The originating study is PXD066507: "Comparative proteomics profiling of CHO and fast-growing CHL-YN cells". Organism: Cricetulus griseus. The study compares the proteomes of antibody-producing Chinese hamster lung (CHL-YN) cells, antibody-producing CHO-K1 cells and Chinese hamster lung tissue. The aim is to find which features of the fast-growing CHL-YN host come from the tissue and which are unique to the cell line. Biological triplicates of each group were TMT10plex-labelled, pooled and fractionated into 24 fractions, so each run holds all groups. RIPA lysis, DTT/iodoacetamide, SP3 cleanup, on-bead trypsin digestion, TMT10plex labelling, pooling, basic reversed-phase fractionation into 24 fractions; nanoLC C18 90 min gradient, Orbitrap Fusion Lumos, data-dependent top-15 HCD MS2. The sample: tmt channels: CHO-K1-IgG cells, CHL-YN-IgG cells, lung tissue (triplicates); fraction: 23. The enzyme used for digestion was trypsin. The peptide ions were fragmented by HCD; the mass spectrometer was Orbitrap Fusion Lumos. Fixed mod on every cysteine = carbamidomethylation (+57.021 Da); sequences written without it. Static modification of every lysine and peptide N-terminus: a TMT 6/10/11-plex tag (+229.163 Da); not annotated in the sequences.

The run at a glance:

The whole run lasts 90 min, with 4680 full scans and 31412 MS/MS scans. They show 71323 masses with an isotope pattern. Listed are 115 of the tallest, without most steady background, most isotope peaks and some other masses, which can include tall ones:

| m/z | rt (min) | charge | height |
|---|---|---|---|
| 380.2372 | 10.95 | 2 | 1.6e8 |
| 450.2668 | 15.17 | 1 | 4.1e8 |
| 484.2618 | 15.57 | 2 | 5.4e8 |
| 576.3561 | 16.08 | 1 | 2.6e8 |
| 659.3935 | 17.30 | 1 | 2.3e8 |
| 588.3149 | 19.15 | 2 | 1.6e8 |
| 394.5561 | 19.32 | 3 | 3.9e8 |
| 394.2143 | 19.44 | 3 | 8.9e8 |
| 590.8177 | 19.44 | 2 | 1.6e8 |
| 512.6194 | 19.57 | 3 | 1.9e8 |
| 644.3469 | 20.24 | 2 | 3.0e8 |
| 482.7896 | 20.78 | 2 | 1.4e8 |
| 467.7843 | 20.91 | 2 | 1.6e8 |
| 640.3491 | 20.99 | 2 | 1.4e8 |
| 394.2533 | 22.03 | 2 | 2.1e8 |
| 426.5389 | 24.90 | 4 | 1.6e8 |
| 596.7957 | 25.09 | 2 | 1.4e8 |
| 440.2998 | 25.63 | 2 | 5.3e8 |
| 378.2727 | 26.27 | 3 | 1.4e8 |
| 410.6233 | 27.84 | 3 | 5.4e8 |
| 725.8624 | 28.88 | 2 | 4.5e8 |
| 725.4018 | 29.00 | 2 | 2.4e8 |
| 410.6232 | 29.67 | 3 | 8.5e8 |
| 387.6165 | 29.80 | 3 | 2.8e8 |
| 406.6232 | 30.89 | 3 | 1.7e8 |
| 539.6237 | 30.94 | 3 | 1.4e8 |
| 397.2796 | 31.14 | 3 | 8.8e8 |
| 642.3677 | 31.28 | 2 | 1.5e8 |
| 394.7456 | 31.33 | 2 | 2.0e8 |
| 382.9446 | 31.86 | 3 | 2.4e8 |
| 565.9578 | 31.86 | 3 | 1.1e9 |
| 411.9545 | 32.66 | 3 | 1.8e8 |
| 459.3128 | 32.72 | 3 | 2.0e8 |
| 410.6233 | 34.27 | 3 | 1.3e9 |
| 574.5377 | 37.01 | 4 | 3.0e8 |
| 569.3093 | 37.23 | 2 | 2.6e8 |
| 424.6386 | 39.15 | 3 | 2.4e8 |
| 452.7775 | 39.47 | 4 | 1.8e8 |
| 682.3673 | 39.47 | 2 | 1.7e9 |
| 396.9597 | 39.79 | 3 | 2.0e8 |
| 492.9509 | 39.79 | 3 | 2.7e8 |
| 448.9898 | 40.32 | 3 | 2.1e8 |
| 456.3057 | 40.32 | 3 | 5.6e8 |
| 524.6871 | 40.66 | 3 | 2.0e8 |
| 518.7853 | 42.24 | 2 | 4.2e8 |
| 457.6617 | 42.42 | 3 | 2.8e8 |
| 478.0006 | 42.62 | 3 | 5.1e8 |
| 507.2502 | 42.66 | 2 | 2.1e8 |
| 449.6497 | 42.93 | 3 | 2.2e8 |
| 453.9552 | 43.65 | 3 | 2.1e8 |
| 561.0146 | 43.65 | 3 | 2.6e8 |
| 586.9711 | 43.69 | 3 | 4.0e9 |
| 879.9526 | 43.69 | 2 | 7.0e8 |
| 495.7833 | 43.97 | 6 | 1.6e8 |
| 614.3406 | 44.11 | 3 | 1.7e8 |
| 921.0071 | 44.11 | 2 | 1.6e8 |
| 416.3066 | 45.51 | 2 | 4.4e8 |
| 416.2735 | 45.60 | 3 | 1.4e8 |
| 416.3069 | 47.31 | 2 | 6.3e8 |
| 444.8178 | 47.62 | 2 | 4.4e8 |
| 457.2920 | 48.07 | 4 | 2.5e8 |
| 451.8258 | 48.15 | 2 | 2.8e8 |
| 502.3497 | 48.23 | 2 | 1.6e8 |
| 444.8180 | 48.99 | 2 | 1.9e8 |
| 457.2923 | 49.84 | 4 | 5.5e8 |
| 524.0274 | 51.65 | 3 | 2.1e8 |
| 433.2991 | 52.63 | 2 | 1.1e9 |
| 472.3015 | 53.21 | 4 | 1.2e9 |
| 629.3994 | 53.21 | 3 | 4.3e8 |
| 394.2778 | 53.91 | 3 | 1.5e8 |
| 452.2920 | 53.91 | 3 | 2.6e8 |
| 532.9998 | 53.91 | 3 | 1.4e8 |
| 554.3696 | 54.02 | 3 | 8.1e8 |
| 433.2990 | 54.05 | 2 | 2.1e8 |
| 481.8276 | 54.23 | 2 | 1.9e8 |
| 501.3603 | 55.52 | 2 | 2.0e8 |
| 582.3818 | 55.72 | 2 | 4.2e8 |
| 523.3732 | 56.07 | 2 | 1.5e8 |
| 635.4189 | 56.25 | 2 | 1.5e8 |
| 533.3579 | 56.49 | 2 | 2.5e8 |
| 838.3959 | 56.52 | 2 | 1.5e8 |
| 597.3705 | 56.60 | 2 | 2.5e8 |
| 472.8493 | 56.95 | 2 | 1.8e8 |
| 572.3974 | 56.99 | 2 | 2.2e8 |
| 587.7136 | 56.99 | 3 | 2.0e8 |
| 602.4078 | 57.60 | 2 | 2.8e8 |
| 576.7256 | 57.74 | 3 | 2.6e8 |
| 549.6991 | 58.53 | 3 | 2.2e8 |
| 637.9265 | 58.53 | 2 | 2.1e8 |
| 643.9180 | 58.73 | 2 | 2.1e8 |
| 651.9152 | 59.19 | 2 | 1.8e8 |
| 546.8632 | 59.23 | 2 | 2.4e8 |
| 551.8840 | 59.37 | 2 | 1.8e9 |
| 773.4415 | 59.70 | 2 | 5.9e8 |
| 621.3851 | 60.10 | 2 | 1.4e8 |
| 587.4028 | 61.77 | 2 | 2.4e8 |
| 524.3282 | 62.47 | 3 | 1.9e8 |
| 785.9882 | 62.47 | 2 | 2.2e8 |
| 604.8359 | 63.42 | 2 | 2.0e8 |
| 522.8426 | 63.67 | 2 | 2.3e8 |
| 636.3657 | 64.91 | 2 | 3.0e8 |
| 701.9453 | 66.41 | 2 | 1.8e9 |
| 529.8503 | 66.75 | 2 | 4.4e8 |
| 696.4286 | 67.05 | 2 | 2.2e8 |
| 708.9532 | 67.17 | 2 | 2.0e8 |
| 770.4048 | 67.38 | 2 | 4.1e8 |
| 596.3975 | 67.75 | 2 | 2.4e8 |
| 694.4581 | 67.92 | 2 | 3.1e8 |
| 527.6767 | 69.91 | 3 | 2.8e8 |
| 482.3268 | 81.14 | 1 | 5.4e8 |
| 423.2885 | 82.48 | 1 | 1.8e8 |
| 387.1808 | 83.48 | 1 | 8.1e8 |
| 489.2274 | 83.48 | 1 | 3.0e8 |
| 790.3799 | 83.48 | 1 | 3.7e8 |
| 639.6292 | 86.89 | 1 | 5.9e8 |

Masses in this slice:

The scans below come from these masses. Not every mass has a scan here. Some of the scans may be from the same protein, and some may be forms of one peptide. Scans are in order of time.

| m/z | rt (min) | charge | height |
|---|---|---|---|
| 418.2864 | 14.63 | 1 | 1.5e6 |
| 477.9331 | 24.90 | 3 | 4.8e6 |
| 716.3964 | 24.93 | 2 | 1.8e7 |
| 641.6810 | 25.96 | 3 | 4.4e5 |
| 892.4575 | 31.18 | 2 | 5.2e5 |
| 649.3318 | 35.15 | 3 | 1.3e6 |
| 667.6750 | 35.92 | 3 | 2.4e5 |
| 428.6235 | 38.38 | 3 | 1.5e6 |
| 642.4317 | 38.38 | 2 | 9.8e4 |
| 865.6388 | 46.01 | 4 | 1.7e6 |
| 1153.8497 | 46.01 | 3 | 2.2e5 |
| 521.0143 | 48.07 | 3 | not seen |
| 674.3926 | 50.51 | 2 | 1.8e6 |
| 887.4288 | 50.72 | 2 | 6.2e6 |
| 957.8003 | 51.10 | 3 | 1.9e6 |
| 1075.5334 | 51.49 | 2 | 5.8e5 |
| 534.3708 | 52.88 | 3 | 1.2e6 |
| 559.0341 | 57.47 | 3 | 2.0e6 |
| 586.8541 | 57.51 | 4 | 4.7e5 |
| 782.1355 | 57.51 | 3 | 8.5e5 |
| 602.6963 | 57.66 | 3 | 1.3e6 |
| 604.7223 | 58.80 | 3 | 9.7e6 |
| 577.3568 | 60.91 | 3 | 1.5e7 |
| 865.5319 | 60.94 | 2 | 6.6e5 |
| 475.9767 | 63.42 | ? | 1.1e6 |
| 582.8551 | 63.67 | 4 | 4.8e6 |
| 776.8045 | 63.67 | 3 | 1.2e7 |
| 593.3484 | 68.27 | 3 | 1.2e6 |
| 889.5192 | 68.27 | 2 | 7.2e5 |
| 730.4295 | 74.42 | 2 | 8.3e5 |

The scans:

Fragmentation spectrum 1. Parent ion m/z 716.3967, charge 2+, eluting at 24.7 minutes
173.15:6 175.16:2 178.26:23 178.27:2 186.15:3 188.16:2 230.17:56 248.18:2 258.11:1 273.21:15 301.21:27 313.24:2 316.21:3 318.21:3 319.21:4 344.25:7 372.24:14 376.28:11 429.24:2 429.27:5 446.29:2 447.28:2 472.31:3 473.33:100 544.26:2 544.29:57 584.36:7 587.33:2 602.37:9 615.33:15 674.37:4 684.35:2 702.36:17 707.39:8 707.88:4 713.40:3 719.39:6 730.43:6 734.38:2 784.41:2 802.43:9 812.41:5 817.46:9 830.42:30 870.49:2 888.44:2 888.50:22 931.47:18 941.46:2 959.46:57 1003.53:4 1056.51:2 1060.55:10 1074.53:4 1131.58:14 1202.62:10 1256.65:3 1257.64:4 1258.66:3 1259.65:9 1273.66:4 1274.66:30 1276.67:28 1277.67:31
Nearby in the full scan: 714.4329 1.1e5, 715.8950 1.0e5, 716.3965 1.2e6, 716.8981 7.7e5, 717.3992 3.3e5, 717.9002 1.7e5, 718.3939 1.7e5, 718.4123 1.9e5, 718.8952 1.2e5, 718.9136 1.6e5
Matched peaks: y1 +K 376.28; y2 +P 473.33; y3 +E 602.37; y4 +Q 730.43; y5 +S 817.46; y6 +A 888.50; y7 +D 1003.53; y8 +G 1060.55; y9 +A 1131.58; b1 +A 301.21; b2 +A 372.24; b3 +G 429.27; b4 +D 544.29; b5 +A 615.33; b6 +S 702.36; b7 +Q 830.42; b8 +E 959.46; b9 +P 1056.51; y3-H2O 584.36; y4-NH3 713.40; y6-H2O 870.49; b6-H2O 684.35; b7-H2O 812.41; b8-H2O 941.46; a1 273.21; a2 344.25; a5 587.33; a6 674.37; a7 802.43; a8 931.47; precursor-H2O(2+) 707.39; precursor-NH3(2+) 707.88; internal QE 258.11; cleaved tag 230.17
Putative IDs:
1. AAGDASQEPK - 0.99

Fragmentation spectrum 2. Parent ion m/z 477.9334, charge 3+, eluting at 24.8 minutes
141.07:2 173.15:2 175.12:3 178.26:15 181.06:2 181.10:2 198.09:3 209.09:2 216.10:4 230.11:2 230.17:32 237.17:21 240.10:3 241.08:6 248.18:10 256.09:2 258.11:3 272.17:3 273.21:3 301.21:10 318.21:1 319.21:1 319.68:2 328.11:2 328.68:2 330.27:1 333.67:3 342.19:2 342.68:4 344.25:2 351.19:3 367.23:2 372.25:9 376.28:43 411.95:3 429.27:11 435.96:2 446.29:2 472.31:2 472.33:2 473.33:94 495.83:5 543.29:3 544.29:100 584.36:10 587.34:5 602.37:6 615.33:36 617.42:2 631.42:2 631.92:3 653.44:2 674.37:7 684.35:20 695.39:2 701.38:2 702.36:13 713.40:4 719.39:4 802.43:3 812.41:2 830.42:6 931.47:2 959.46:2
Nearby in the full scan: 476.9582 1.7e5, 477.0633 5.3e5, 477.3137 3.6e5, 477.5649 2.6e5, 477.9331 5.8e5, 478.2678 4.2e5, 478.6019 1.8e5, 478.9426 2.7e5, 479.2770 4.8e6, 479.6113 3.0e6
The same neutral mass as scan 1, in a different charge state and at about the same time. Shared peaks include scan 1's b4, b5, b6, b7, b8, y1, y2 and y3.
Matched peaks: y1 +K 376.28; y2 +P 473.33; y2(2+) 237.17; y3 +E 602.37; b1 +A 301.21; b2 +A 372.25; b3 +G 429.27; b4 +D 544.29; b5 +A 615.33; b6 +S 702.36; b7 +Q 830.42; b8 +E 959.46; y3-H2O 584.36; y4-NH3 713.40; b6-H2O 684.35; b7-H2O 812.41; a1 273.21; a2 344.25; a5 587.34; a6 674.37; a7 802.43; a8 931.47; internal SQ-H2O 198.09; internal SQ 216.10; internal QE-CO 230.11; internal QE-H2O 240.10; internal QE 258.11; cleaved tag 230.17
Putative IDs:
1. AAGDASQEPK - 0.99

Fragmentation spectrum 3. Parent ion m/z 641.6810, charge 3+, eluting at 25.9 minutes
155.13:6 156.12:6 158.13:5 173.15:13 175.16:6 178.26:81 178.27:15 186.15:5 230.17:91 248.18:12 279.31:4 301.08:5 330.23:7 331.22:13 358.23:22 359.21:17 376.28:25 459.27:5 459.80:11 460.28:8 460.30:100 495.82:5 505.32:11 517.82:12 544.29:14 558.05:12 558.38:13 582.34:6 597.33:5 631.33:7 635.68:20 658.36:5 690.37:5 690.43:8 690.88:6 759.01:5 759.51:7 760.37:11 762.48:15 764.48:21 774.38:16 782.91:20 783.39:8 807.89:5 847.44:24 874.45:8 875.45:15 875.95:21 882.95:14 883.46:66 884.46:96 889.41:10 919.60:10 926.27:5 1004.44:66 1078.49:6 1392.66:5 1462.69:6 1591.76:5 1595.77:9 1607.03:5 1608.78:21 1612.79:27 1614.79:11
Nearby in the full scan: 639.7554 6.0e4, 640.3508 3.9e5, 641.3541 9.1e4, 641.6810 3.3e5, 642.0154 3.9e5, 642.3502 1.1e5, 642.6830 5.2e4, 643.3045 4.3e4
Matched peaks: y1 +K 376.28; y2 +E 505.32; y4 +GK 919.60; y4(2+) 460.30; y5(2+) +D 517.82; y6(2+) +E 582.34; y8(2+) +SE 690.37; y10(2+) +GQ 782.91; b1 +E 359.21; b3 +GQ 544.29; b4 +S 631.33; b5 +E 760.37; b6 +E 889.41; b7 +D 1004.44; b10(2+) +GKE 774.38; a1 331.22; precursor-H2O(3+) 635.68; cleaved tag 230.17; y8(2+) isotope 690.88
Putative IDs:
1. EGQSEEDGKEK - 0.99

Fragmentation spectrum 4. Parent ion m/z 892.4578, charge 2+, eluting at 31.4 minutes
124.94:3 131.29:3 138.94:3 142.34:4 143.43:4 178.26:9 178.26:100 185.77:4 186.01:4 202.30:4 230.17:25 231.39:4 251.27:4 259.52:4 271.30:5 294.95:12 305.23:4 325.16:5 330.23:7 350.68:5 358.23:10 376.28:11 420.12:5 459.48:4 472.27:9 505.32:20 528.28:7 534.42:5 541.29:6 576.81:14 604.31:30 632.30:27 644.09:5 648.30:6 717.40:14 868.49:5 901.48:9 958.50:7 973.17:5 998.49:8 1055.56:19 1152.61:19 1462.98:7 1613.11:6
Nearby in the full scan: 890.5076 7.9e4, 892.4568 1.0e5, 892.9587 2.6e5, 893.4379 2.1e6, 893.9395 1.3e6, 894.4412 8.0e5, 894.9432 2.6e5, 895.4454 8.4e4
Matched peaks: y1 +K 376.28; y2 +E 505.32; y4 +PD 717.40; y6 +PS 901.48; y7 +G 958.50; y8 +P 1055.56; y8(2+) 528.28; y9 +P 1152.61; y9(2+) 576.81; b1 +Q 358.23; b3 +GG 472.27; b4 +C 632.30; a1 330.23; a4 604.31; cleaved tag 230.17
Putative IDs:
1. QGGCPPGPSPDEK - 0.99

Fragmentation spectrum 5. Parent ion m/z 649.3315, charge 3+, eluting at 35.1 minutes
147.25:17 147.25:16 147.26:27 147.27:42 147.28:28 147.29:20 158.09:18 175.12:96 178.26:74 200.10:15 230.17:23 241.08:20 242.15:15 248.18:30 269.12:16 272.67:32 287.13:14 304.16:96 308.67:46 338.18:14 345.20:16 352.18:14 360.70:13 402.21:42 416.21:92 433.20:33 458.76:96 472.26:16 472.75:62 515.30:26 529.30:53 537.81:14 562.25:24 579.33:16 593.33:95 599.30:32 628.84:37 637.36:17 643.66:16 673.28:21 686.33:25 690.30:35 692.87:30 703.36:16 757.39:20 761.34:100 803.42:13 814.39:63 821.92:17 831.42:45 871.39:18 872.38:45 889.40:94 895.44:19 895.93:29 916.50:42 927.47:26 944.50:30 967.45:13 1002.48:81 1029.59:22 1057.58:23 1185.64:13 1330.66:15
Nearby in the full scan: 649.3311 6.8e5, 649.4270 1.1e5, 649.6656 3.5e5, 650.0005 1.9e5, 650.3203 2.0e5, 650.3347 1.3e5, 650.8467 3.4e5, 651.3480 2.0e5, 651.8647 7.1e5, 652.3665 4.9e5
Matched peaks: y1 +R 175.12; y2 +E 304.16; y3 +E 433.20; y4 +E 562.25; y5 +Q 690.30; y6 +A 761.34; y7 +Q 889.40; y8 +L 1002.48; y11 +SQI 1330.66; b1 +D 345.20; b3(2+) +RD 308.67; b4 +S 703.36; b4(2+) 352.18; b5 +Q 831.42; b5(2+) 416.21; b6 +I 944.50; b6(2+) 472.75; b7 +L 1057.58; b7(2+) 529.30; b8 +Q 1185.64; b8(2+) 593.33; b9(2+) +A 628.84; b10(2+) +Q 692.87; b11(2+) +E 757.39; b12(2+) +E 821.92; y1-NH3 158.09; y2-NH3 287.13; y5-NH3 673.28; y7-H2O 871.39; y7-NH3 872.38; b2-H2O(2+) 242.15; b3-NH3 599.30; b4-NH3 686.33; b5-NH3 814.39; b6-NH3 927.47; a5 803.42; a6 916.50; a7 1029.59; precursor-NH3(3+) 643.66; internal QA 200.10; cleaved tag 230.17
Putative IDs:
1. DRDSQILQAQEEER - 0.99

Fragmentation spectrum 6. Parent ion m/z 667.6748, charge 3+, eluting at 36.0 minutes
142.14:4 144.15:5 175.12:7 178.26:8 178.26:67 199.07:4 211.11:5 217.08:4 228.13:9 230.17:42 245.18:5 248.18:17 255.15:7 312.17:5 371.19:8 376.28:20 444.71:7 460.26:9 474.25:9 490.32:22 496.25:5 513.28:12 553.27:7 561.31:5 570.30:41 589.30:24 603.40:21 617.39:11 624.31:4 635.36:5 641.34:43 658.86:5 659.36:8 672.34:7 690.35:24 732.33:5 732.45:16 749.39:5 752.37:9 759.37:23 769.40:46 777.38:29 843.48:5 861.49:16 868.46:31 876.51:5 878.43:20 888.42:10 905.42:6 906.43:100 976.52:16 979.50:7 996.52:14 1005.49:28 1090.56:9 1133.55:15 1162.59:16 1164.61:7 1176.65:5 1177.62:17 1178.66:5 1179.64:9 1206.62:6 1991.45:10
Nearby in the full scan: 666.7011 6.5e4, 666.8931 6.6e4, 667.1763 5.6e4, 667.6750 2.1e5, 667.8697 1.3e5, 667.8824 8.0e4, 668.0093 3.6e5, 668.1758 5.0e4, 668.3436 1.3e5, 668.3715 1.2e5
Matched peaks: y1 +R 175.12; y5 513.28; y6 +G 570.30; y7 +A 641.34; y8 +Q 769.40; y9 +V 868.46; y10 +Q 996.52; b2 +TE 460.26; b3 +E 589.30; b4 +T 690.35; b5 +S 777.38; b6 +E 906.43; b7 +V 1005.49; b8 +Q 1133.55; y2-NH3 255.15; y3-NH3 312.17; y5-NH3 496.25; y6-NH3 553.27; y7-NH3 624.31; y8-NH3 752.37; y10-NH3 979.50; y12-H2O 1206.62; b4-H2O 672.34; b5-H2O 759.37; b6-H2O 888.42; a3 561.31; a5 749.39; a6 878.43; internal SE-H2O 199.07; internal SE 217.08; internal VQ 228.13; cleaved tag 230.17
Putative IDs:
1. TEETSEVQVQAGPSGPR - 0.99

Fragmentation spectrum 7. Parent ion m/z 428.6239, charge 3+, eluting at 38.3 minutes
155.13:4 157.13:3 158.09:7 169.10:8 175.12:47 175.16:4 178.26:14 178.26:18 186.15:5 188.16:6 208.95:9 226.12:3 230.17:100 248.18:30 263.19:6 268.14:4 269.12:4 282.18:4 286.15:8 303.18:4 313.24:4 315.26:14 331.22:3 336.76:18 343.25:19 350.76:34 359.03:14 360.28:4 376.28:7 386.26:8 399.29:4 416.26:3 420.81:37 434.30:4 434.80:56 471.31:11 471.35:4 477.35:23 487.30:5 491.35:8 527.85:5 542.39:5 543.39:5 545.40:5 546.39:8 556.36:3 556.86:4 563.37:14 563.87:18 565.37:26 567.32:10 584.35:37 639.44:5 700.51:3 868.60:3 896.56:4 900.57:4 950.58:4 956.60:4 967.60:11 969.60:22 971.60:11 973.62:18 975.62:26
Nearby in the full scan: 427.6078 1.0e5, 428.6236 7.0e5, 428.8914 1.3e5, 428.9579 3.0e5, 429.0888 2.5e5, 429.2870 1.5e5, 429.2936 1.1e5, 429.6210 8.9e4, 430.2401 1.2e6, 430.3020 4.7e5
Matched peaks: y1 +R 175.12; y2 +Q 303.18; y3 +L 416.26; y4 +A 487.30; y5 +P 584.35; y6(2+) +K 471.31; b1 +I 343.25; b2 +K 700.51; b2(2+) 350.76; b3(2+) +P 399.29; b4 +A 868.60; b4(2+) 434.80; b5(2+) +L 491.35; y1-NH3 158.09; y2-NH3 286.15; y5-NH3 567.32; a1 315.26; internal PAL 282.18; internal KPAL 639.44; cleaved tag 230.17
Putative IDs:
1. IKPALQR - 0.95

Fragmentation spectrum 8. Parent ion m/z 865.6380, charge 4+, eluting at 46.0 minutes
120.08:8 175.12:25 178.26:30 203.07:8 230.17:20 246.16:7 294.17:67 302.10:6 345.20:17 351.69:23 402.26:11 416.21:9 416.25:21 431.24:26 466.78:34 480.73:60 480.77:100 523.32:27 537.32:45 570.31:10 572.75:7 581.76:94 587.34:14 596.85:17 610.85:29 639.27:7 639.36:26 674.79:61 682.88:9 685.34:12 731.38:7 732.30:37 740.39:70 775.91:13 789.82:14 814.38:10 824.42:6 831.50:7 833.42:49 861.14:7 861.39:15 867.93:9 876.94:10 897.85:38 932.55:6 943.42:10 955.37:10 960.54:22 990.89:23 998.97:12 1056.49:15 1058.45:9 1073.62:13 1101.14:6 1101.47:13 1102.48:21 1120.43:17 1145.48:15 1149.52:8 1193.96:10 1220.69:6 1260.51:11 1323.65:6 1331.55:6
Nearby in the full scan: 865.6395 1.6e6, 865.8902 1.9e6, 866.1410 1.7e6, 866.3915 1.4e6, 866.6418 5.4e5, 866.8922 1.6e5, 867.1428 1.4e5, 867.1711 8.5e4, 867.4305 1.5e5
Matched peaks: y1 +R 175.12; y2 +A 246.16; y4 +GQ 431.24; y5 +R 587.34; y5(2+) 294.17; y6(2+) +D 351.69; y7(2+) +E 416.21; y8(2+) +E 480.73; y10(2+) +SD 581.76; y11(2+) +D 639.27; y12(2+) +A 674.79; y13(2+) +D 732.30; y14(2+) +D 789.82; y16(2+) +SE 897.85; y17(2+) +D 955.37; y18(2+) +A 990.89; y21(2+) +GSD 1120.43; y22(2+) +F 1193.96; b1 +D 345.20; b3 +KE 831.50; b3(2+) 416.25; b4 +E 960.54; b4(2+) 480.77; b5 +I 1073.62; b5(2+) 537.32; b6 +F 1220.69; b6(2+) 610.85; b7(2+) +G 639.36; b8(2+) +S 682.88; b9(2+) +D 740.39; b10(2+) +A 775.91; b11(2+) +D 833.42; b12(2+) +S 876.94; b14(2+) +ED 998.97; b15(2+) +D 1056.49; b17(2+) +AD 1149.52; y5-NH3 570.31; y6-NH3 685.34; y7-NH3 814.38; y8-NH3 943.42; y9-NH3 1058.45; y10-NH3 1145.48; y10-H2O(2+) 572.75; y11-NH3 1260.51; y12-NH3 1331.55; b9-H2O(2+) 731.38; b11-H2O(2+) 824.42; b12-H2O(2+) 867.93; a4 932.55; precursor-H2O(4+) 861.14; precursor-NH3(4+) 861.39; internal SD 203.07; internal DAD 302.10; immonium F 120.08; cleaved tag 230.17
Putative IDs:
1. DKEEIFGSDADSEDDADSDEEDRGQAR - 0.99

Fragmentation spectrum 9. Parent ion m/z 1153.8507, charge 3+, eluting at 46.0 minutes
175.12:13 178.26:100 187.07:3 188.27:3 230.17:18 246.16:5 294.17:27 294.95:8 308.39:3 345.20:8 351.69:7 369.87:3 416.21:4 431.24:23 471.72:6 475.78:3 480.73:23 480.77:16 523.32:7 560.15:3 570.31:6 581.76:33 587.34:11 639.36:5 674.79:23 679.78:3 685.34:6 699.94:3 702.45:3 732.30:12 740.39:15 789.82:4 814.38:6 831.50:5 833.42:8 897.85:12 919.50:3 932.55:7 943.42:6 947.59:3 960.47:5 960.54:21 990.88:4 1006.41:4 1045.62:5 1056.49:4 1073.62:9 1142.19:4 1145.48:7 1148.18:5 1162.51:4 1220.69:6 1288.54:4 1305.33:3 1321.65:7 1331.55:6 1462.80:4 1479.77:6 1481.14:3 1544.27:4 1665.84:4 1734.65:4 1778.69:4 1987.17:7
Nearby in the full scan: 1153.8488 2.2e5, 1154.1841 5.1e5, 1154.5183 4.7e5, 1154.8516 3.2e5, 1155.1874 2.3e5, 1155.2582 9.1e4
The same neutral mass as scan 8, at another charge and at about the same time. Recurring here: scan 8's y7(2+), y8(2+), y10(2+), y12(2+), y13(2+), y14(2+), y16(2+) and y18(2+).
Matched peaks: y1 +R 175.12; y2 +A 246.16; y4 +GQ 431.24; y5 +R 587.34; y5(2+) 294.17; y6(2+) +D 351.69; y7(2+) +E 416.21; y8(2+) +E 480.73; y10 +SD 1162.51; y10(2+) 581.76; y12(2+) +AD 674.79; y13(2+) +D 732.30; y14(2+) +D 789.82; y16(2+) +SE 897.85; y18(2+) +AD 990.88; b1 +D 345.20; b2 +K 702.45; b3 +E 831.50; b4 +E 960.54; b4(2+) 480.77; b5 +I 1073.62; b6 +F 1220.69; b7(2+) +G 639.36; b9 +SD 1479.77; b9(2+) 740.39; b11 +AD 1665.84; b11(2+) 833.42; b15(2+) 1056.49; y5-NH3 570.31; y6-NH3 685.34; y7-NH3 814.38; y8-NH3 943.42; y8-H2O(2+) 471.72; y10-NH3 1145.48; y12-NH3 1331.55; a4 932.55; a5 1045.62; precursor-NH3(3+) 1148.18; internal DA 187.07; cleaved tag 230.17
Putative IDs:
1. DKEEIFGSDADSEDDADSDEEDRGQAR - 0.99

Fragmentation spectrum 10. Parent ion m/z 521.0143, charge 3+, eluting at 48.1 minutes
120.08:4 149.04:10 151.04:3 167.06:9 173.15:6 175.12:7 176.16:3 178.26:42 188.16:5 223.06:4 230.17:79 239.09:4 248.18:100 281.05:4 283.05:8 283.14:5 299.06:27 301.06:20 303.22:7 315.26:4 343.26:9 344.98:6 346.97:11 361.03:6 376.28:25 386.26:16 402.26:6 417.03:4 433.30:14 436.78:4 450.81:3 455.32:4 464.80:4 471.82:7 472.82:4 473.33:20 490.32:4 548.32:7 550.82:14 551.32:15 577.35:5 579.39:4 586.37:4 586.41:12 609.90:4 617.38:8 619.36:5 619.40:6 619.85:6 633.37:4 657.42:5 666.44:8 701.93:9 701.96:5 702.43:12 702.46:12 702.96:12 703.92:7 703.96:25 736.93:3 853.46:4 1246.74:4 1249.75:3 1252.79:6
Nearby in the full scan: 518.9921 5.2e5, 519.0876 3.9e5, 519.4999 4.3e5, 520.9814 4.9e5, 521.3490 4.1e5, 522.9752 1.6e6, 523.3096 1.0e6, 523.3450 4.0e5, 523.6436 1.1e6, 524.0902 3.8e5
Matched peaks: y1 +K 376.28; y4 +SGV 619.40; y7(2+) +KLE 609.90; b1 +L 343.26; b4(2+) +KLE 471.82; a1 315.26; cleaved tag 230.17
Putative IDs:
1. LKLESGVK - 0.25

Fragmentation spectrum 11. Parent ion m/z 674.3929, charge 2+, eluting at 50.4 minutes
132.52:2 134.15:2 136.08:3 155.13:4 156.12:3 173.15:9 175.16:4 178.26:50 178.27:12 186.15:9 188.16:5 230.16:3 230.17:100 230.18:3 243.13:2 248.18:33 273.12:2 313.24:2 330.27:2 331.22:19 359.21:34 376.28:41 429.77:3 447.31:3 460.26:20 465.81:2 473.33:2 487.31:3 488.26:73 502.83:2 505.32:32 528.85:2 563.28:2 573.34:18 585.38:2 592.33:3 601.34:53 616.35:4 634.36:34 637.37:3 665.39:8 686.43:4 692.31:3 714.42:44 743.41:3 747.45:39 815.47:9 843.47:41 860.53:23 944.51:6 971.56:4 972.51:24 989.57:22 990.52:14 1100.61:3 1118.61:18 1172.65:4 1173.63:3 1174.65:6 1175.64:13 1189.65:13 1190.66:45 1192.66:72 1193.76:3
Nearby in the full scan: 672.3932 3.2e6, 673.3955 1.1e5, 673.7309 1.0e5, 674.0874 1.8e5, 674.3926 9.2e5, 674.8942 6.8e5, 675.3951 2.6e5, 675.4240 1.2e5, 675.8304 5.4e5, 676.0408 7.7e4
Matched peaks: y1 +K 376.28; y2 +E 505.32; y3 +E 634.36; y4 +L 747.45; y5 +I 860.53; y6 +E 989.57; b1 +E 359.21; b2 +E 488.26; b3 +I 601.34; b4 +L 714.42; b5 +E 843.47; b6 +E 972.51; y2-H2O 487.31; y3-H2O 616.35; y6-H2O 971.56; a1 331.22; a2 460.26; a3 573.34; a4 686.43; a5 815.47; a6 944.51; precursor-H2O(2+) 665.39; internal EI 243.13; cleaved tag 230.17
Putative IDs:
1. EEILEEK - 0.99

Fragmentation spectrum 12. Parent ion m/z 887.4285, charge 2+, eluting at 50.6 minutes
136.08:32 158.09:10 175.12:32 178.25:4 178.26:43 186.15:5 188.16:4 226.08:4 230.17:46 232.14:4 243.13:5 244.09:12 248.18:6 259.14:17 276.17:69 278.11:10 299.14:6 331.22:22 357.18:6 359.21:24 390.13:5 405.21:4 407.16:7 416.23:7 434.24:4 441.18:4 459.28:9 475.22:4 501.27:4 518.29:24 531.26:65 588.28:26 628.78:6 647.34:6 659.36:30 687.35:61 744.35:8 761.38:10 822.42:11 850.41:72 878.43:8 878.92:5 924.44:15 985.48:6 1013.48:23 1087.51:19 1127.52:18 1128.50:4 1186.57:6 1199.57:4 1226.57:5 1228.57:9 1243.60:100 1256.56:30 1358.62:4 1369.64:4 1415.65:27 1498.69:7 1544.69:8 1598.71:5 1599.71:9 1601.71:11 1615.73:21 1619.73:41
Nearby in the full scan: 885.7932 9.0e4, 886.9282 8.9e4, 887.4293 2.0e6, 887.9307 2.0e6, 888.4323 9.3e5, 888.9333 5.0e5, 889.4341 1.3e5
Matched peaks: y1 +R 175.12; y2 +T 276.17; y3 +E 405.21; y4 +L 518.29; y5 +E 647.34; y6 +N 761.38; y7 +Y 924.44; y8 +Y 1087.51; y9 +V 1186.57; y10 +G 1243.60; y11 +D 1358.62; y12 +G 1415.65; b1 +E 359.21; b2 +G 416.23; b3 +D 531.26; b4 +G 588.28; b5 +V 687.35; b6 +Y 850.41; b7 +Y 1013.48; b8 +N 1127.52; b9 +E 1256.56; b10 +L 1369.64; b11 +E 1498.69; y1-NH3 158.09; y2-NH3 259.14; y4-NH3 501.27; y6-NH3 744.35; y10-NH3 1226.57; a1 331.22; a5 659.36; a6 822.42; a7 985.48; a9 1228.57; precursor-H2O(2+) 878.43; precursor-NH3(2+) 878.92; internal NE-H2O 226.08; internal EL 243.13; internal NE 244.09; internal YN 278.11; internal NEL 357.18; internal YNE 407.16; internal YYN 441.18; immonium Y 136.08; cleaved tag 230.17
Putative IDs:
1. EGDGVYYNELETR - 0.99

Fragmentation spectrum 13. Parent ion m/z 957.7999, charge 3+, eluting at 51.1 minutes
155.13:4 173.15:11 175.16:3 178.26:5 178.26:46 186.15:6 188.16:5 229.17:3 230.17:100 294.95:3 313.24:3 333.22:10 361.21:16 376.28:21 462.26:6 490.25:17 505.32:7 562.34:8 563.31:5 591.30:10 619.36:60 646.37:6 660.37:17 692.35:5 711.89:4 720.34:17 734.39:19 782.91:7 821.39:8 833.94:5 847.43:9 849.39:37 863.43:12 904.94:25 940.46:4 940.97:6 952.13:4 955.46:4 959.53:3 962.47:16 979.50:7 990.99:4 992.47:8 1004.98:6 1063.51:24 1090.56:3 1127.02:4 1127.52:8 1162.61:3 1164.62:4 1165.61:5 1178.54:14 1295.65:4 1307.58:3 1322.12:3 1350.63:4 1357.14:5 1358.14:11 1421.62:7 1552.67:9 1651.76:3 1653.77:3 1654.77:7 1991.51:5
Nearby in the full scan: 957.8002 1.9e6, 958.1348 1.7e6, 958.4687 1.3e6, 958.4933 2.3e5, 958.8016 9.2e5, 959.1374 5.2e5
Matched peaks: y1 +K 376.28; y2 +E 505.32; y3 +G 562.34; y4 +G 619.36; y5 +D 734.39; y6 +E 863.43; y7 +E 992.47; y8 +A 1063.51; y9 +D 1178.54; y10 +E 1307.58; y11 +N 1421.62; y12 +M 1552.67; y13(2+) +K 955.46; b1 +M 361.21; b2 +E 490.25; b3 +T 591.30; b4 +E 720.34; b5 +E 849.39; b6 +I 962.47; b7(2+) +K 660.37; b9(2+) +MN 782.91; b10(2+) +E 847.43; b11(2+) +D 904.94; b12(2+) +A 940.46; b13(2+) +E 1004.98; b15(2+) +ED 1127.02; a1 333.22; a2 462.26; a3 563.31; a4 692.35; a5 821.39; precursor-NH3(3+) 952.13; cleaved tag 230.17; b12(2+) isotope 940.97; b15(2+) isotope 1127.52
Putative IDs:
1. METEEIKMNEDAEEDGGEK - 0.99

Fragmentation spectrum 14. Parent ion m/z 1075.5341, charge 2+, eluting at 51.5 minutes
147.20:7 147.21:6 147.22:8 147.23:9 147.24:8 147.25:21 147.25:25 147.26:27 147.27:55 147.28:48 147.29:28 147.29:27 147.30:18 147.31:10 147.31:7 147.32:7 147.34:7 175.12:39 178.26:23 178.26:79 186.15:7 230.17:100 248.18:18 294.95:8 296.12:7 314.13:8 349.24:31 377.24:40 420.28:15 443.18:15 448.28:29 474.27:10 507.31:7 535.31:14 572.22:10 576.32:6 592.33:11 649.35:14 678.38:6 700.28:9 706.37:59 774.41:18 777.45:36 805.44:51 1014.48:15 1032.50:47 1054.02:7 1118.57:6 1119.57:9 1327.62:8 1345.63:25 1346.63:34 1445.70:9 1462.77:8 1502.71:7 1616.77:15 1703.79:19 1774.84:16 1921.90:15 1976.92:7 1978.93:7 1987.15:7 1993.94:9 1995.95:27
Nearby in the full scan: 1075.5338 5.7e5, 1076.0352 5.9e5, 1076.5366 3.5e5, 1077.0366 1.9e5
Matched peaks: y1 +R 175.12; y4 +GLE 474.27; y7 +QAT 774.41; y9 +EE 1032.50; y12 +PTD 1345.63; b1 +F 377.24; b2 +A 448.28; b3 +S 535.31; b4 +G 592.33; b5 +G 649.35; b6 +G 706.37; b7 +V 805.44; b10 +PTD 1118.57; y9-H2O 1014.48; y12-H2O 1327.62; a1 349.24; a2 420.28; a3 507.31; a6 678.38; a7 777.45; internal PTD-H2O 296.12; internal PTD 314.13; internal PTDE 443.18; internal PTDEE 572.22; internal PTDEEQ 700.28; cleaved tag 230.17; y12 isotope 1346.63
Putative IDs:
1. FASGGGVPTDEEQATGLER - 0.99

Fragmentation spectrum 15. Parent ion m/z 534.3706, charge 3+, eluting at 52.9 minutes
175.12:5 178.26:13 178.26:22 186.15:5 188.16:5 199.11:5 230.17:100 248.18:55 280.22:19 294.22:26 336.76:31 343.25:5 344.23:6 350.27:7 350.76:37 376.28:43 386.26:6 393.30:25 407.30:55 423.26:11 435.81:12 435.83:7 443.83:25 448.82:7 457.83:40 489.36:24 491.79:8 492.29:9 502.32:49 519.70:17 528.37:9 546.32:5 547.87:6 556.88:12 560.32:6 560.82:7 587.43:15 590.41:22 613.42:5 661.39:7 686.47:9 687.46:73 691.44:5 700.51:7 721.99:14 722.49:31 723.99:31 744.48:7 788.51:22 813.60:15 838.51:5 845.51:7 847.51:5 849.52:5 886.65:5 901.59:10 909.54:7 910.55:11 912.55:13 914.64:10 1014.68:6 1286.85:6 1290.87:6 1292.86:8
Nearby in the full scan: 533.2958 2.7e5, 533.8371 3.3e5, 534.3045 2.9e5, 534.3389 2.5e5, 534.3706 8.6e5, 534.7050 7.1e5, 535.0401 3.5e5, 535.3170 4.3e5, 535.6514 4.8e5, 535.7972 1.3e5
Matched peaks: y1 +K 376.28; y2 +L 489.36; y3 +T 590.41; y4 +P 687.46; y4(2+) 344.23; y5 +T 788.51; y6 +L 901.59; y7 +I 1014.68; b1 +K 587.43; b1(2+) 294.22; b2 +I 700.51; b2(2+) 350.76; b3 +L 813.60; b3(2+) 407.30; b4 +T 914.64; b4(2+) 457.83; b6(2+) +PT 556.88; b7(2+) +L 613.42; b4-H2O(2+) 448.82; b6-H2O(2+) 547.87; a4 886.65; precursor-H2O(3+) 528.37; internal TP 199.11; cleaved tag 230.17
Putative IDs:
1. KILTPTLK - 0.99

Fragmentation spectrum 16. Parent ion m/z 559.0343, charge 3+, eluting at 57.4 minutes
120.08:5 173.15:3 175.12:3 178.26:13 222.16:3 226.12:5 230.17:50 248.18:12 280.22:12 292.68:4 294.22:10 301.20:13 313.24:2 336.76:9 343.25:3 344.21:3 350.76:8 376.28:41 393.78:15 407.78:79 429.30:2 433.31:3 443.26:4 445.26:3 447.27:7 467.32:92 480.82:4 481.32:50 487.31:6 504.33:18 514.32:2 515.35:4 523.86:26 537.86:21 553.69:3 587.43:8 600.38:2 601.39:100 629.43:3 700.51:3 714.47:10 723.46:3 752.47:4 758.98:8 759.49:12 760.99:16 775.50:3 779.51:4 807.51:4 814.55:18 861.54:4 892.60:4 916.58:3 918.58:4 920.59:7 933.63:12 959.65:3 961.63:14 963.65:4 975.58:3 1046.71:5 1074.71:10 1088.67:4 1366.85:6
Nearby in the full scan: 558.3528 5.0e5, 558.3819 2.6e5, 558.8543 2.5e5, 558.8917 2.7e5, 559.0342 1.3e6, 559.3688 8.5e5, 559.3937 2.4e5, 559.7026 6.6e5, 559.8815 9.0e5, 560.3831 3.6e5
Matched peaks: y1 +K 376.28; y2 +Q 504.33; y3 +P 601.39; y3(2+) 301.20; y4 +L 714.47; y5 +F 861.54; y6 +N 975.58; y7 +L 1088.67; b1 +K 587.43; b1(2+) 294.22; b2 +L 700.51; b2(2+) 350.76; b3 +N 814.55; b3(2+) 407.78; b4 +F 961.63; b4(2+) 481.32; b5 +L 1074.71; b5(2+) 537.86; y2-NH3 487.31; y3-NH3(2+) 292.68; a4 933.63; a5 1046.71; internal PQ 226.12; immonium F 120.08; cleaved tag 230.17
Putative IDs:
1. KLNFLPQK - 0.99

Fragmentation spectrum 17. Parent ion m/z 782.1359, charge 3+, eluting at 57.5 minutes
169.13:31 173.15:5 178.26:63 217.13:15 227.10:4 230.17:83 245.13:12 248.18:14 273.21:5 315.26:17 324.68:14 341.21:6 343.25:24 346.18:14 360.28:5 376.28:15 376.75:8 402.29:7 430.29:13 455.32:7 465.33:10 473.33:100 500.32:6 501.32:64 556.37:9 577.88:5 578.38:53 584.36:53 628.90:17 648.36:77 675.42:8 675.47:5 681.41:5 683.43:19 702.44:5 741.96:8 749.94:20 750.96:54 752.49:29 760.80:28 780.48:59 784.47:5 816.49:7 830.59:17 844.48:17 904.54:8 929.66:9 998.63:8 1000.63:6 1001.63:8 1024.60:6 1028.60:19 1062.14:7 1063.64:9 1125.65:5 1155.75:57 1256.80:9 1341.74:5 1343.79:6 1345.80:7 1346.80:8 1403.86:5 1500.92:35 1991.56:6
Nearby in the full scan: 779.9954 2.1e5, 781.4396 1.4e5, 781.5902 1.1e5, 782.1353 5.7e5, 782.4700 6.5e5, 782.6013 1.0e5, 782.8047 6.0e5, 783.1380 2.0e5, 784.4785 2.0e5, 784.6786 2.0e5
Matched peaks: y1 +K 376.28; y2 +P 473.33; y3 +K 830.59; y4 +V 929.66; y4(2+) 465.33; y6 +PE 1155.75; y6(2+) 578.38; y7 +T 1256.80; y7(2+) 628.90; y8 +F 1403.86; y8(2+) 702.44; y9 +P 1500.92; y9(2+) 750.96; b1 +L 343.25; b2 +S 430.29; b3 +A 501.32; b4 +M(+15.99) 648.36; b6 +PV 844.48; y2-H2O 455.32; y9-H2O(2+) 741.96; b4-CH4SO 584.36; b5-CH4SO 681.41; b6-CH4SO 780.48; b8-CH4SO 1024.60; b9-CH4SO 1125.65; a1 315.26; a2 402.29; a6 816.49; precursor-CH4SO(3+) 760.80; internal PF-CO 217.13; internal PE 227.10; internal PF 245.13; internal PFT 346.18; internal PEVK 683.43; cleaved tag 230.17
Putative IDs:
1. LSAM(+15.99)PVPFTPEVKPK - 0.99

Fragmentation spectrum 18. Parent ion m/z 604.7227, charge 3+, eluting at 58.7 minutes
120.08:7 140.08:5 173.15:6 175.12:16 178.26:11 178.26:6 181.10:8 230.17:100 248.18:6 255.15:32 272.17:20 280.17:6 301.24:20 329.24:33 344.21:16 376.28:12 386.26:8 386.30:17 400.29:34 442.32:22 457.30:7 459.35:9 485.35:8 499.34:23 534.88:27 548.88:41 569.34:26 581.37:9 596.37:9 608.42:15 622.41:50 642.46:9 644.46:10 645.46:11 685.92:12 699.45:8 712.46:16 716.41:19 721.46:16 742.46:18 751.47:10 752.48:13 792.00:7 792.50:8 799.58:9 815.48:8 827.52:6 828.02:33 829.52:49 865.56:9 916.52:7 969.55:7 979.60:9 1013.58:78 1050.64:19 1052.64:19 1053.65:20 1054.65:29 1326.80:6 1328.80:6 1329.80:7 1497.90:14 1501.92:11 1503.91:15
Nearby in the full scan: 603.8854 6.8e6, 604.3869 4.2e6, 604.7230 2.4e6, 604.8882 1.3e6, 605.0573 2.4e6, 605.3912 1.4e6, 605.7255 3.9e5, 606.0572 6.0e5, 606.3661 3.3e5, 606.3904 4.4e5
Matched peaks: y1 +R 175.12; y2 +P 272.17; y5 +PTV 569.34; y6 +F 716.41; y7 +V 815.48; y8 +T 916.52; y9 +P 1013.58; y10(2+) +K 685.92; y11(2+) +L 742.46; b1 +V 329.24; b2 +L 442.32; b3 +K 799.58; b3(2+) 400.29; b5(2+) +PT 499.34; b6(2+) +V 548.88; b7(2+) +F 622.41; b9(2+) +PT 721.46; y2-NH3 255.15; b9-H2O(2+) 712.46; a1 301.24; immonium F 120.08; cleaved tag 230.17
Putative IDs:
1. VLKPTVFPTVPR - 0.99

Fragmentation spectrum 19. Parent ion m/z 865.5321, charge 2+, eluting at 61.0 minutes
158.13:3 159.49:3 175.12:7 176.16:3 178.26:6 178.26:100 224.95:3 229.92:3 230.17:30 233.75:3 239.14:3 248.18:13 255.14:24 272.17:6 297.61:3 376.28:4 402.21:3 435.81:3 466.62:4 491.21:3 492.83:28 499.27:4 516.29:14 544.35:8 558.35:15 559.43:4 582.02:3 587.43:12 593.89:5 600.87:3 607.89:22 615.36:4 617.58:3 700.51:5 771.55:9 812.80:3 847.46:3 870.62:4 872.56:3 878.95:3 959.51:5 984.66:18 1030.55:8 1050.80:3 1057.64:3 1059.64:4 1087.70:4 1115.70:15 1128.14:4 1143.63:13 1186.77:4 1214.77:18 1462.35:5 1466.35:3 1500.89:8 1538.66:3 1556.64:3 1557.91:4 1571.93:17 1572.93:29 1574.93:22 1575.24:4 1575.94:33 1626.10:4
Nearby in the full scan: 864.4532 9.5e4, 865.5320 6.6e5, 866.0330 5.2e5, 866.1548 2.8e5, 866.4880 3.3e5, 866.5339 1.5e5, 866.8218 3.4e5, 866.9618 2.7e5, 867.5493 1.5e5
Matched peaks: y1 +R 175.12; y2 +P 272.17; y4 +PF 516.29; y5 +V 615.36; y8 +VNM 959.51; y9 +A 1030.55; y10 +L 1143.63; b1 +K 587.43; b2 +L 700.51; b3 +A 771.55; b4 +V 870.62; b5 +N 984.66; b5(2+) 492.83; b6 +M 1115.70; b6(2+) 558.35; b7 +V 1214.77; b7(2+) 607.89; y2-NH3 255.14; y3-NH3 402.21; y4-NH3 499.27; a1 559.43; a6 1087.70; a7 1186.77; cleaved tag 230.17
Putative IDs:
1. KLAVNMVPFPR - 0.99

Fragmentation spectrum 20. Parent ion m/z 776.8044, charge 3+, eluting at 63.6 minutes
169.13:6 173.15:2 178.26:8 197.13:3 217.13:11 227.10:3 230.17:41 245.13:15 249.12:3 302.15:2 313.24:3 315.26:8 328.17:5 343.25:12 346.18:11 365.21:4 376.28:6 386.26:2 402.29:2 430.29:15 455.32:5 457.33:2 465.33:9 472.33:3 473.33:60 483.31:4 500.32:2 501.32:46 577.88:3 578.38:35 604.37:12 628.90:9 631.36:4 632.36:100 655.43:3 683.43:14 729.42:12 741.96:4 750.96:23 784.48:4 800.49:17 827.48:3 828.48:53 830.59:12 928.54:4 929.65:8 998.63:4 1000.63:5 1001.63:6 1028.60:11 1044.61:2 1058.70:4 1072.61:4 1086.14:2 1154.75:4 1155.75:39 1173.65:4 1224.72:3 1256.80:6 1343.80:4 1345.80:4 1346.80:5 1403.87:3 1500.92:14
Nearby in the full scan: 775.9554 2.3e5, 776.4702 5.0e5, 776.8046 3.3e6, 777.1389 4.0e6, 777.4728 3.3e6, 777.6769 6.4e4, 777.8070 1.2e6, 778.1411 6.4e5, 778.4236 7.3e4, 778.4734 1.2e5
Compared with scan 17, this peptide measures about 15.99 Da lighter. Recurring here: that scan's y4(2+), y6, y6(2+), y7, y7(2+), y8, y9 and y9(2+). Shifted by that mass: scan 17's b4 to 632.36, b6 to 828.48.
Matched peaks: y1 +K 376.28; y2 +P 473.33; y3 +K 830.59; y4 +V 929.65; y4(2+) 465.33; y5 +E 1058.70; y6 +P 1155.75; y6(2+) 578.38; y7 +T 1256.80; y7(2+) 628.90; y8 +F 1403.87; y9 +P 1500.92; y9(2+) 750.96; y10(2+) +V 800.49; b1 +L 343.25; b2 +S 430.29; b3 +A 501.32; b4 +M 632.36; b5 +P 729.42; b6 +V 828.48; b8 +PF 1072.61; b9 +T 1173.65; b13(2+) 928.54; y2-H2O 455.32; y9-H2O(2+) 741.96; b3-H2O 483.31; a1 315.26; a2 402.29; a4 604.37; a8 1044.61; internal PV-CO 169.13; internal PV 197.13; internal PF-CO 217.13; internal PE 227.10; internal PF 245.13; internal FT 249.12; internal MPV 328.17; internal PFT 346.18; internal VK 457.33; internal PEVK 683.43; cleaved tag 230.17
Putative IDs:
1. LSAMPVPFTPEVKPK - 0.99

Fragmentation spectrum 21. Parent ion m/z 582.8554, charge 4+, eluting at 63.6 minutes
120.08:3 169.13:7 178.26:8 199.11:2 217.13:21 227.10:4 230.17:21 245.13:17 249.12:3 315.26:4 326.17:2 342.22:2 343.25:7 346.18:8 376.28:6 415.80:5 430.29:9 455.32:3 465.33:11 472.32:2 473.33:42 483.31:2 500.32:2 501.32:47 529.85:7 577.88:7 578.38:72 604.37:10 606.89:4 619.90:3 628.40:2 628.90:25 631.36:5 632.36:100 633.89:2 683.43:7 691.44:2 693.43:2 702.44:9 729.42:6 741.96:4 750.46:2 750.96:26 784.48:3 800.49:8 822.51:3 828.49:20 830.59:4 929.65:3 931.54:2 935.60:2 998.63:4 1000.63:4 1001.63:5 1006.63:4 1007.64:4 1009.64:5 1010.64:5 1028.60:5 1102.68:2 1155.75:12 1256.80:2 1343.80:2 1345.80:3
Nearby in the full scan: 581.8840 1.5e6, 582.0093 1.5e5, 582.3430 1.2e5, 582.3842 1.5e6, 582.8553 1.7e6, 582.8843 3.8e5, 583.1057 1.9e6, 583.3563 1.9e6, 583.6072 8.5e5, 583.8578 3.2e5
Same neutral mass as scan 20, in a different charge state and at about the same time. The peaks in common include that scan's y4, y4(2+), y6, y6(2+), y7, y7(2+), y9(2+) and y10(2+).
Matched peaks: y1 +K 376.28; y2 +P 473.33; y3 +K 830.59; y3(2+) 415.80; y4 +V 929.65; y4(2+) 465.33; y5(2+) +E 529.85; y6 +P 1155.75; y6(2+) 578.38; y7 +T 1256.80; y7(2+) 628.90; y8(2+) +F 702.44; y9(2+) +P 750.96; y10(2+) +V 800.49; b1 +L 343.25; b2 +S 430.29; b3 +A 501.32; b4 +M 632.36; b5 +P 729.42; b6 +V 828.49; y2-H2O 455.32; y7-H2O(2+) 619.90; y8-H2O(2+) 693.43; y9-H2O(2+) 741.96; b3-H2O 483.31; a1 315.26; a4 604.37; internal TP 199.11; internal PF-CO 217.13; internal PE 227.10; internal PF 245.13; internal FT 249.12; internal PEV 326.17; internal PFT 346.18; internal PEVK 683.43; immonium F 120.08; cleaved tag 230.17
Putative IDs:
1. LSAMPVPFTPEVKPK - 0.99

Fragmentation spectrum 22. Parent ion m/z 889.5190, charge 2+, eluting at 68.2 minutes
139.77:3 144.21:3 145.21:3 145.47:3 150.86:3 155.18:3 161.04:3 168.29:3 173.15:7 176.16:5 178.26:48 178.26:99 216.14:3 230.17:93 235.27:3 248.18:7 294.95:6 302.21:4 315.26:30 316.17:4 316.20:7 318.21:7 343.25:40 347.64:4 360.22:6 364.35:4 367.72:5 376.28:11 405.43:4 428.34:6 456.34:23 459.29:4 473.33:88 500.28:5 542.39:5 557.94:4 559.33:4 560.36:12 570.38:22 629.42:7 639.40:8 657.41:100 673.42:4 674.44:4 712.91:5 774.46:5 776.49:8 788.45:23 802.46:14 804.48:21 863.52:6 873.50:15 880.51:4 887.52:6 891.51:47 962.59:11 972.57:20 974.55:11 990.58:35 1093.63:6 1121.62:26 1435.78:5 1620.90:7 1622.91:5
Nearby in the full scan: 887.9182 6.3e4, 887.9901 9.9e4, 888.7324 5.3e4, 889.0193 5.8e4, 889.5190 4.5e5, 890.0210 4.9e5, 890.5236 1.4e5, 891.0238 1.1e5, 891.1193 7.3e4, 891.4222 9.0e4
Matched peaks: y1 +K 376.28; y2 +P 473.33; y3 +S 560.36; y5 +MP 788.45; y6 +V 887.52; y7 +S 974.55; y11 1435.78; b1 +I 343.25; b2 +L 456.34; b3 +N 570.38; b4 +S 657.41; b5 +F 804.48; b6 +S 891.51; b7 +V 990.58; b8 +M 1121.62; b4-H2O 639.40; b6-H2O 873.50; b7-H2O 972.57; a1 315.26; a2 428.34; a3 542.39; a4 629.42; a5 776.49; a6 863.52; a7 962.59; a8 1093.63; precursor-H2O(2+) 880.51; cleaved tag 230.17
Putative IDs:
1. ILNSFSVMPSPK - 0.99

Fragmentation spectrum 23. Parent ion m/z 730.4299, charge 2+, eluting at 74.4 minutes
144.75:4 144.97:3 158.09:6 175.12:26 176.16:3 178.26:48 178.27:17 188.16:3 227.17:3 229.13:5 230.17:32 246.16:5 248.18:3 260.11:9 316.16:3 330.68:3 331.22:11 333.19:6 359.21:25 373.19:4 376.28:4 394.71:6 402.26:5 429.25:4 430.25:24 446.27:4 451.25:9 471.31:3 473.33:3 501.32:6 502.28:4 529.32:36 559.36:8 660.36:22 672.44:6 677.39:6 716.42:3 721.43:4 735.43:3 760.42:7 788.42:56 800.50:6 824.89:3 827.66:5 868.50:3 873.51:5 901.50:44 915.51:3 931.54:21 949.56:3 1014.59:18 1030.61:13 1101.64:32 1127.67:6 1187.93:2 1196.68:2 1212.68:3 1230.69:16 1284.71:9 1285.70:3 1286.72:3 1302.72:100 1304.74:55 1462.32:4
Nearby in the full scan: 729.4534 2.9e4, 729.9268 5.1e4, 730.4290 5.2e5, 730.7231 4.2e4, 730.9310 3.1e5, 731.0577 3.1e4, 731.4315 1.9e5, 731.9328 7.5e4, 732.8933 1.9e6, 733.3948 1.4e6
Matched peaks: y1 +R 175.12; y2 +A 246.16; y3 +S 333.19; y4 +L 446.27; y5 +L 559.36; y6 +L 672.44; y7 +Q 800.50; y8 +M 931.54; y9 +V 1030.61; y10 +A 1101.64; b1 +E 359.21; b2 +A 430.25; b3 +V 529.32; b4 +M 660.36; b5 +Q 788.42; b6 +L 901.50; b7 +L 1014.59; b8 +L 1127.67; y1-NH3 158.09; y2-NH3 229.13; y3-NH3 316.16; y4-NH3 429.25; a1 331.22; a2 402.26; a3 501.32; a5 760.42; a6 873.51; precursor-H2O(2+) 721.43; internal LL 227.17; internal MQ 260.11; internal MQL 373.19; cleaved tag 230.17
Putative IDs:
1. EAVMQLLLSAR - 0.99

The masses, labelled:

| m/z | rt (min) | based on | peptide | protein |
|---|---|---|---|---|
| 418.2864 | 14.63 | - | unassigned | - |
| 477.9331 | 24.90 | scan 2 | AAGDASQEPK | Hmgn5 |
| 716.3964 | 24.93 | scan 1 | AAGDASQEPK | Hmgn5 |
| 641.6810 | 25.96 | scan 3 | EGQSEEDGKEK | Hmgn5 |
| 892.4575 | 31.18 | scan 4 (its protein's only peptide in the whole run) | QGGCPPGPSPDEK | Leukocyte receptor cluster (LRC) member 1 (A0A3L7H547) (rests on one peptide) |
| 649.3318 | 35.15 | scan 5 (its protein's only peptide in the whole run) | DRDSQILQAQEEER | Snip1 (rests on one peptide) |
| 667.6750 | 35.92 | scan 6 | TEETSEVQVQAGPSGPR | Bop1 |
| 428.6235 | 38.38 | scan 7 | IKPALQR | Dysf |
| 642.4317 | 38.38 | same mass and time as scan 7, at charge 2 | IKPALQR | Dysf |
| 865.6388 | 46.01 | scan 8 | DKEEIFGSDADSEDDADSDEEDRGQAR | RNA polymerase II-associated factor 1 homolog (G3HJD2) |
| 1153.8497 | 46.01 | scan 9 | DKEEIFGSDADSEDDADSDEEDRGQAR | RNA polymerase II-associated factor 1 homolog (G3HJD2) |
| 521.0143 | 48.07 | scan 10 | LKLESGVK (only a guess) | Bromodomain PHD finger transcription factor (A0A8C2MH82), if the peptide is right |
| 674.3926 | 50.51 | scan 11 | EEILEEK | Hmgn5 |
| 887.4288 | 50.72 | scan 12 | EGDGVYYNELETR | RNA polymerase II-associated factor 1 homolog (G3HJD2) |
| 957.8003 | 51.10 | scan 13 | METEEIKMNEDAEEDGGEK | Hmgn5 |
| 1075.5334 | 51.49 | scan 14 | FASGGGVPTDEEQATGLER | Cytochrome c oxidase subunit 5B, mitochondrial (G3H1Q7) |
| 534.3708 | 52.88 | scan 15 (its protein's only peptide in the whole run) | KILTPTLK | Eefsec (rests on one peptide) |
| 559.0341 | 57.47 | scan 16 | KLNFLPQK | Bop1 |
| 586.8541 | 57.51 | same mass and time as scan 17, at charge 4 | LSAM(+15.99)PVPFTPEVKPK | Hmgn5 |
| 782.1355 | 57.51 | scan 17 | LSAM(+15.99)PVPFTPEVKPK | Hmgn5 |
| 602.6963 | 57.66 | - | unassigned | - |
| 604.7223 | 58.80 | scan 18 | VLKPTVFPTVPR | Acsl5 |
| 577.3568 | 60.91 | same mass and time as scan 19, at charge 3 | KLAVNMVPFPR | TUBB5 |
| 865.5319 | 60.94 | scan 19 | KLAVNMVPFPR | TUBB5 |
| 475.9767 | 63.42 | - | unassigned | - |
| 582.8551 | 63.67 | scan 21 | LSAMPVPFTPEVKPK | Hmgn5 |
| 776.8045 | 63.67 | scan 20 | LSAMPVPFTPEVKPK | Hmgn5 |
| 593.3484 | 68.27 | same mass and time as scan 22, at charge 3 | ILNSFSVMPSPK | a variant or close relative of TUBB5 |
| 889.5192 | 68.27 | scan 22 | ILNSFSVMPSPK | a variant or close relative of TUBB5 |
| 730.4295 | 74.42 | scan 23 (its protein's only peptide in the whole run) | EAVMQLLLSAR | Plasmalemma vesicle-associated protein (A0A061IJG0) (rests on one peptide) |

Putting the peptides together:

- Scans 1, 2, 3, 11, 13, 17, 20 and 21: 5 peptides of High-mobility group nucleosome binding domain 5 (Hmgn5, G3I1P6). These scans cover residues 6-15, 21-35, 93-111, 153-159 and 235-245 of its 297 residues.
- Scans 6 and 16: 2 peptides of Ribosome biogenesis protein BOP1 (Bop1, G3HWM5). These scans cover residues 80-96 and 325-332 of its 732 residues.
- Scans 8, 9 and 12: 2 peptides of RNA polymerase II-associated factor 1 homolog (I79_010774, G3HJD2). These scans cover residues 321-333 and 453-479 of its 537 residues.
- Scans 19 and 22: 2 peptides of Tubulin beta-5 chain (TUBB5, P69893) or of its close relatives.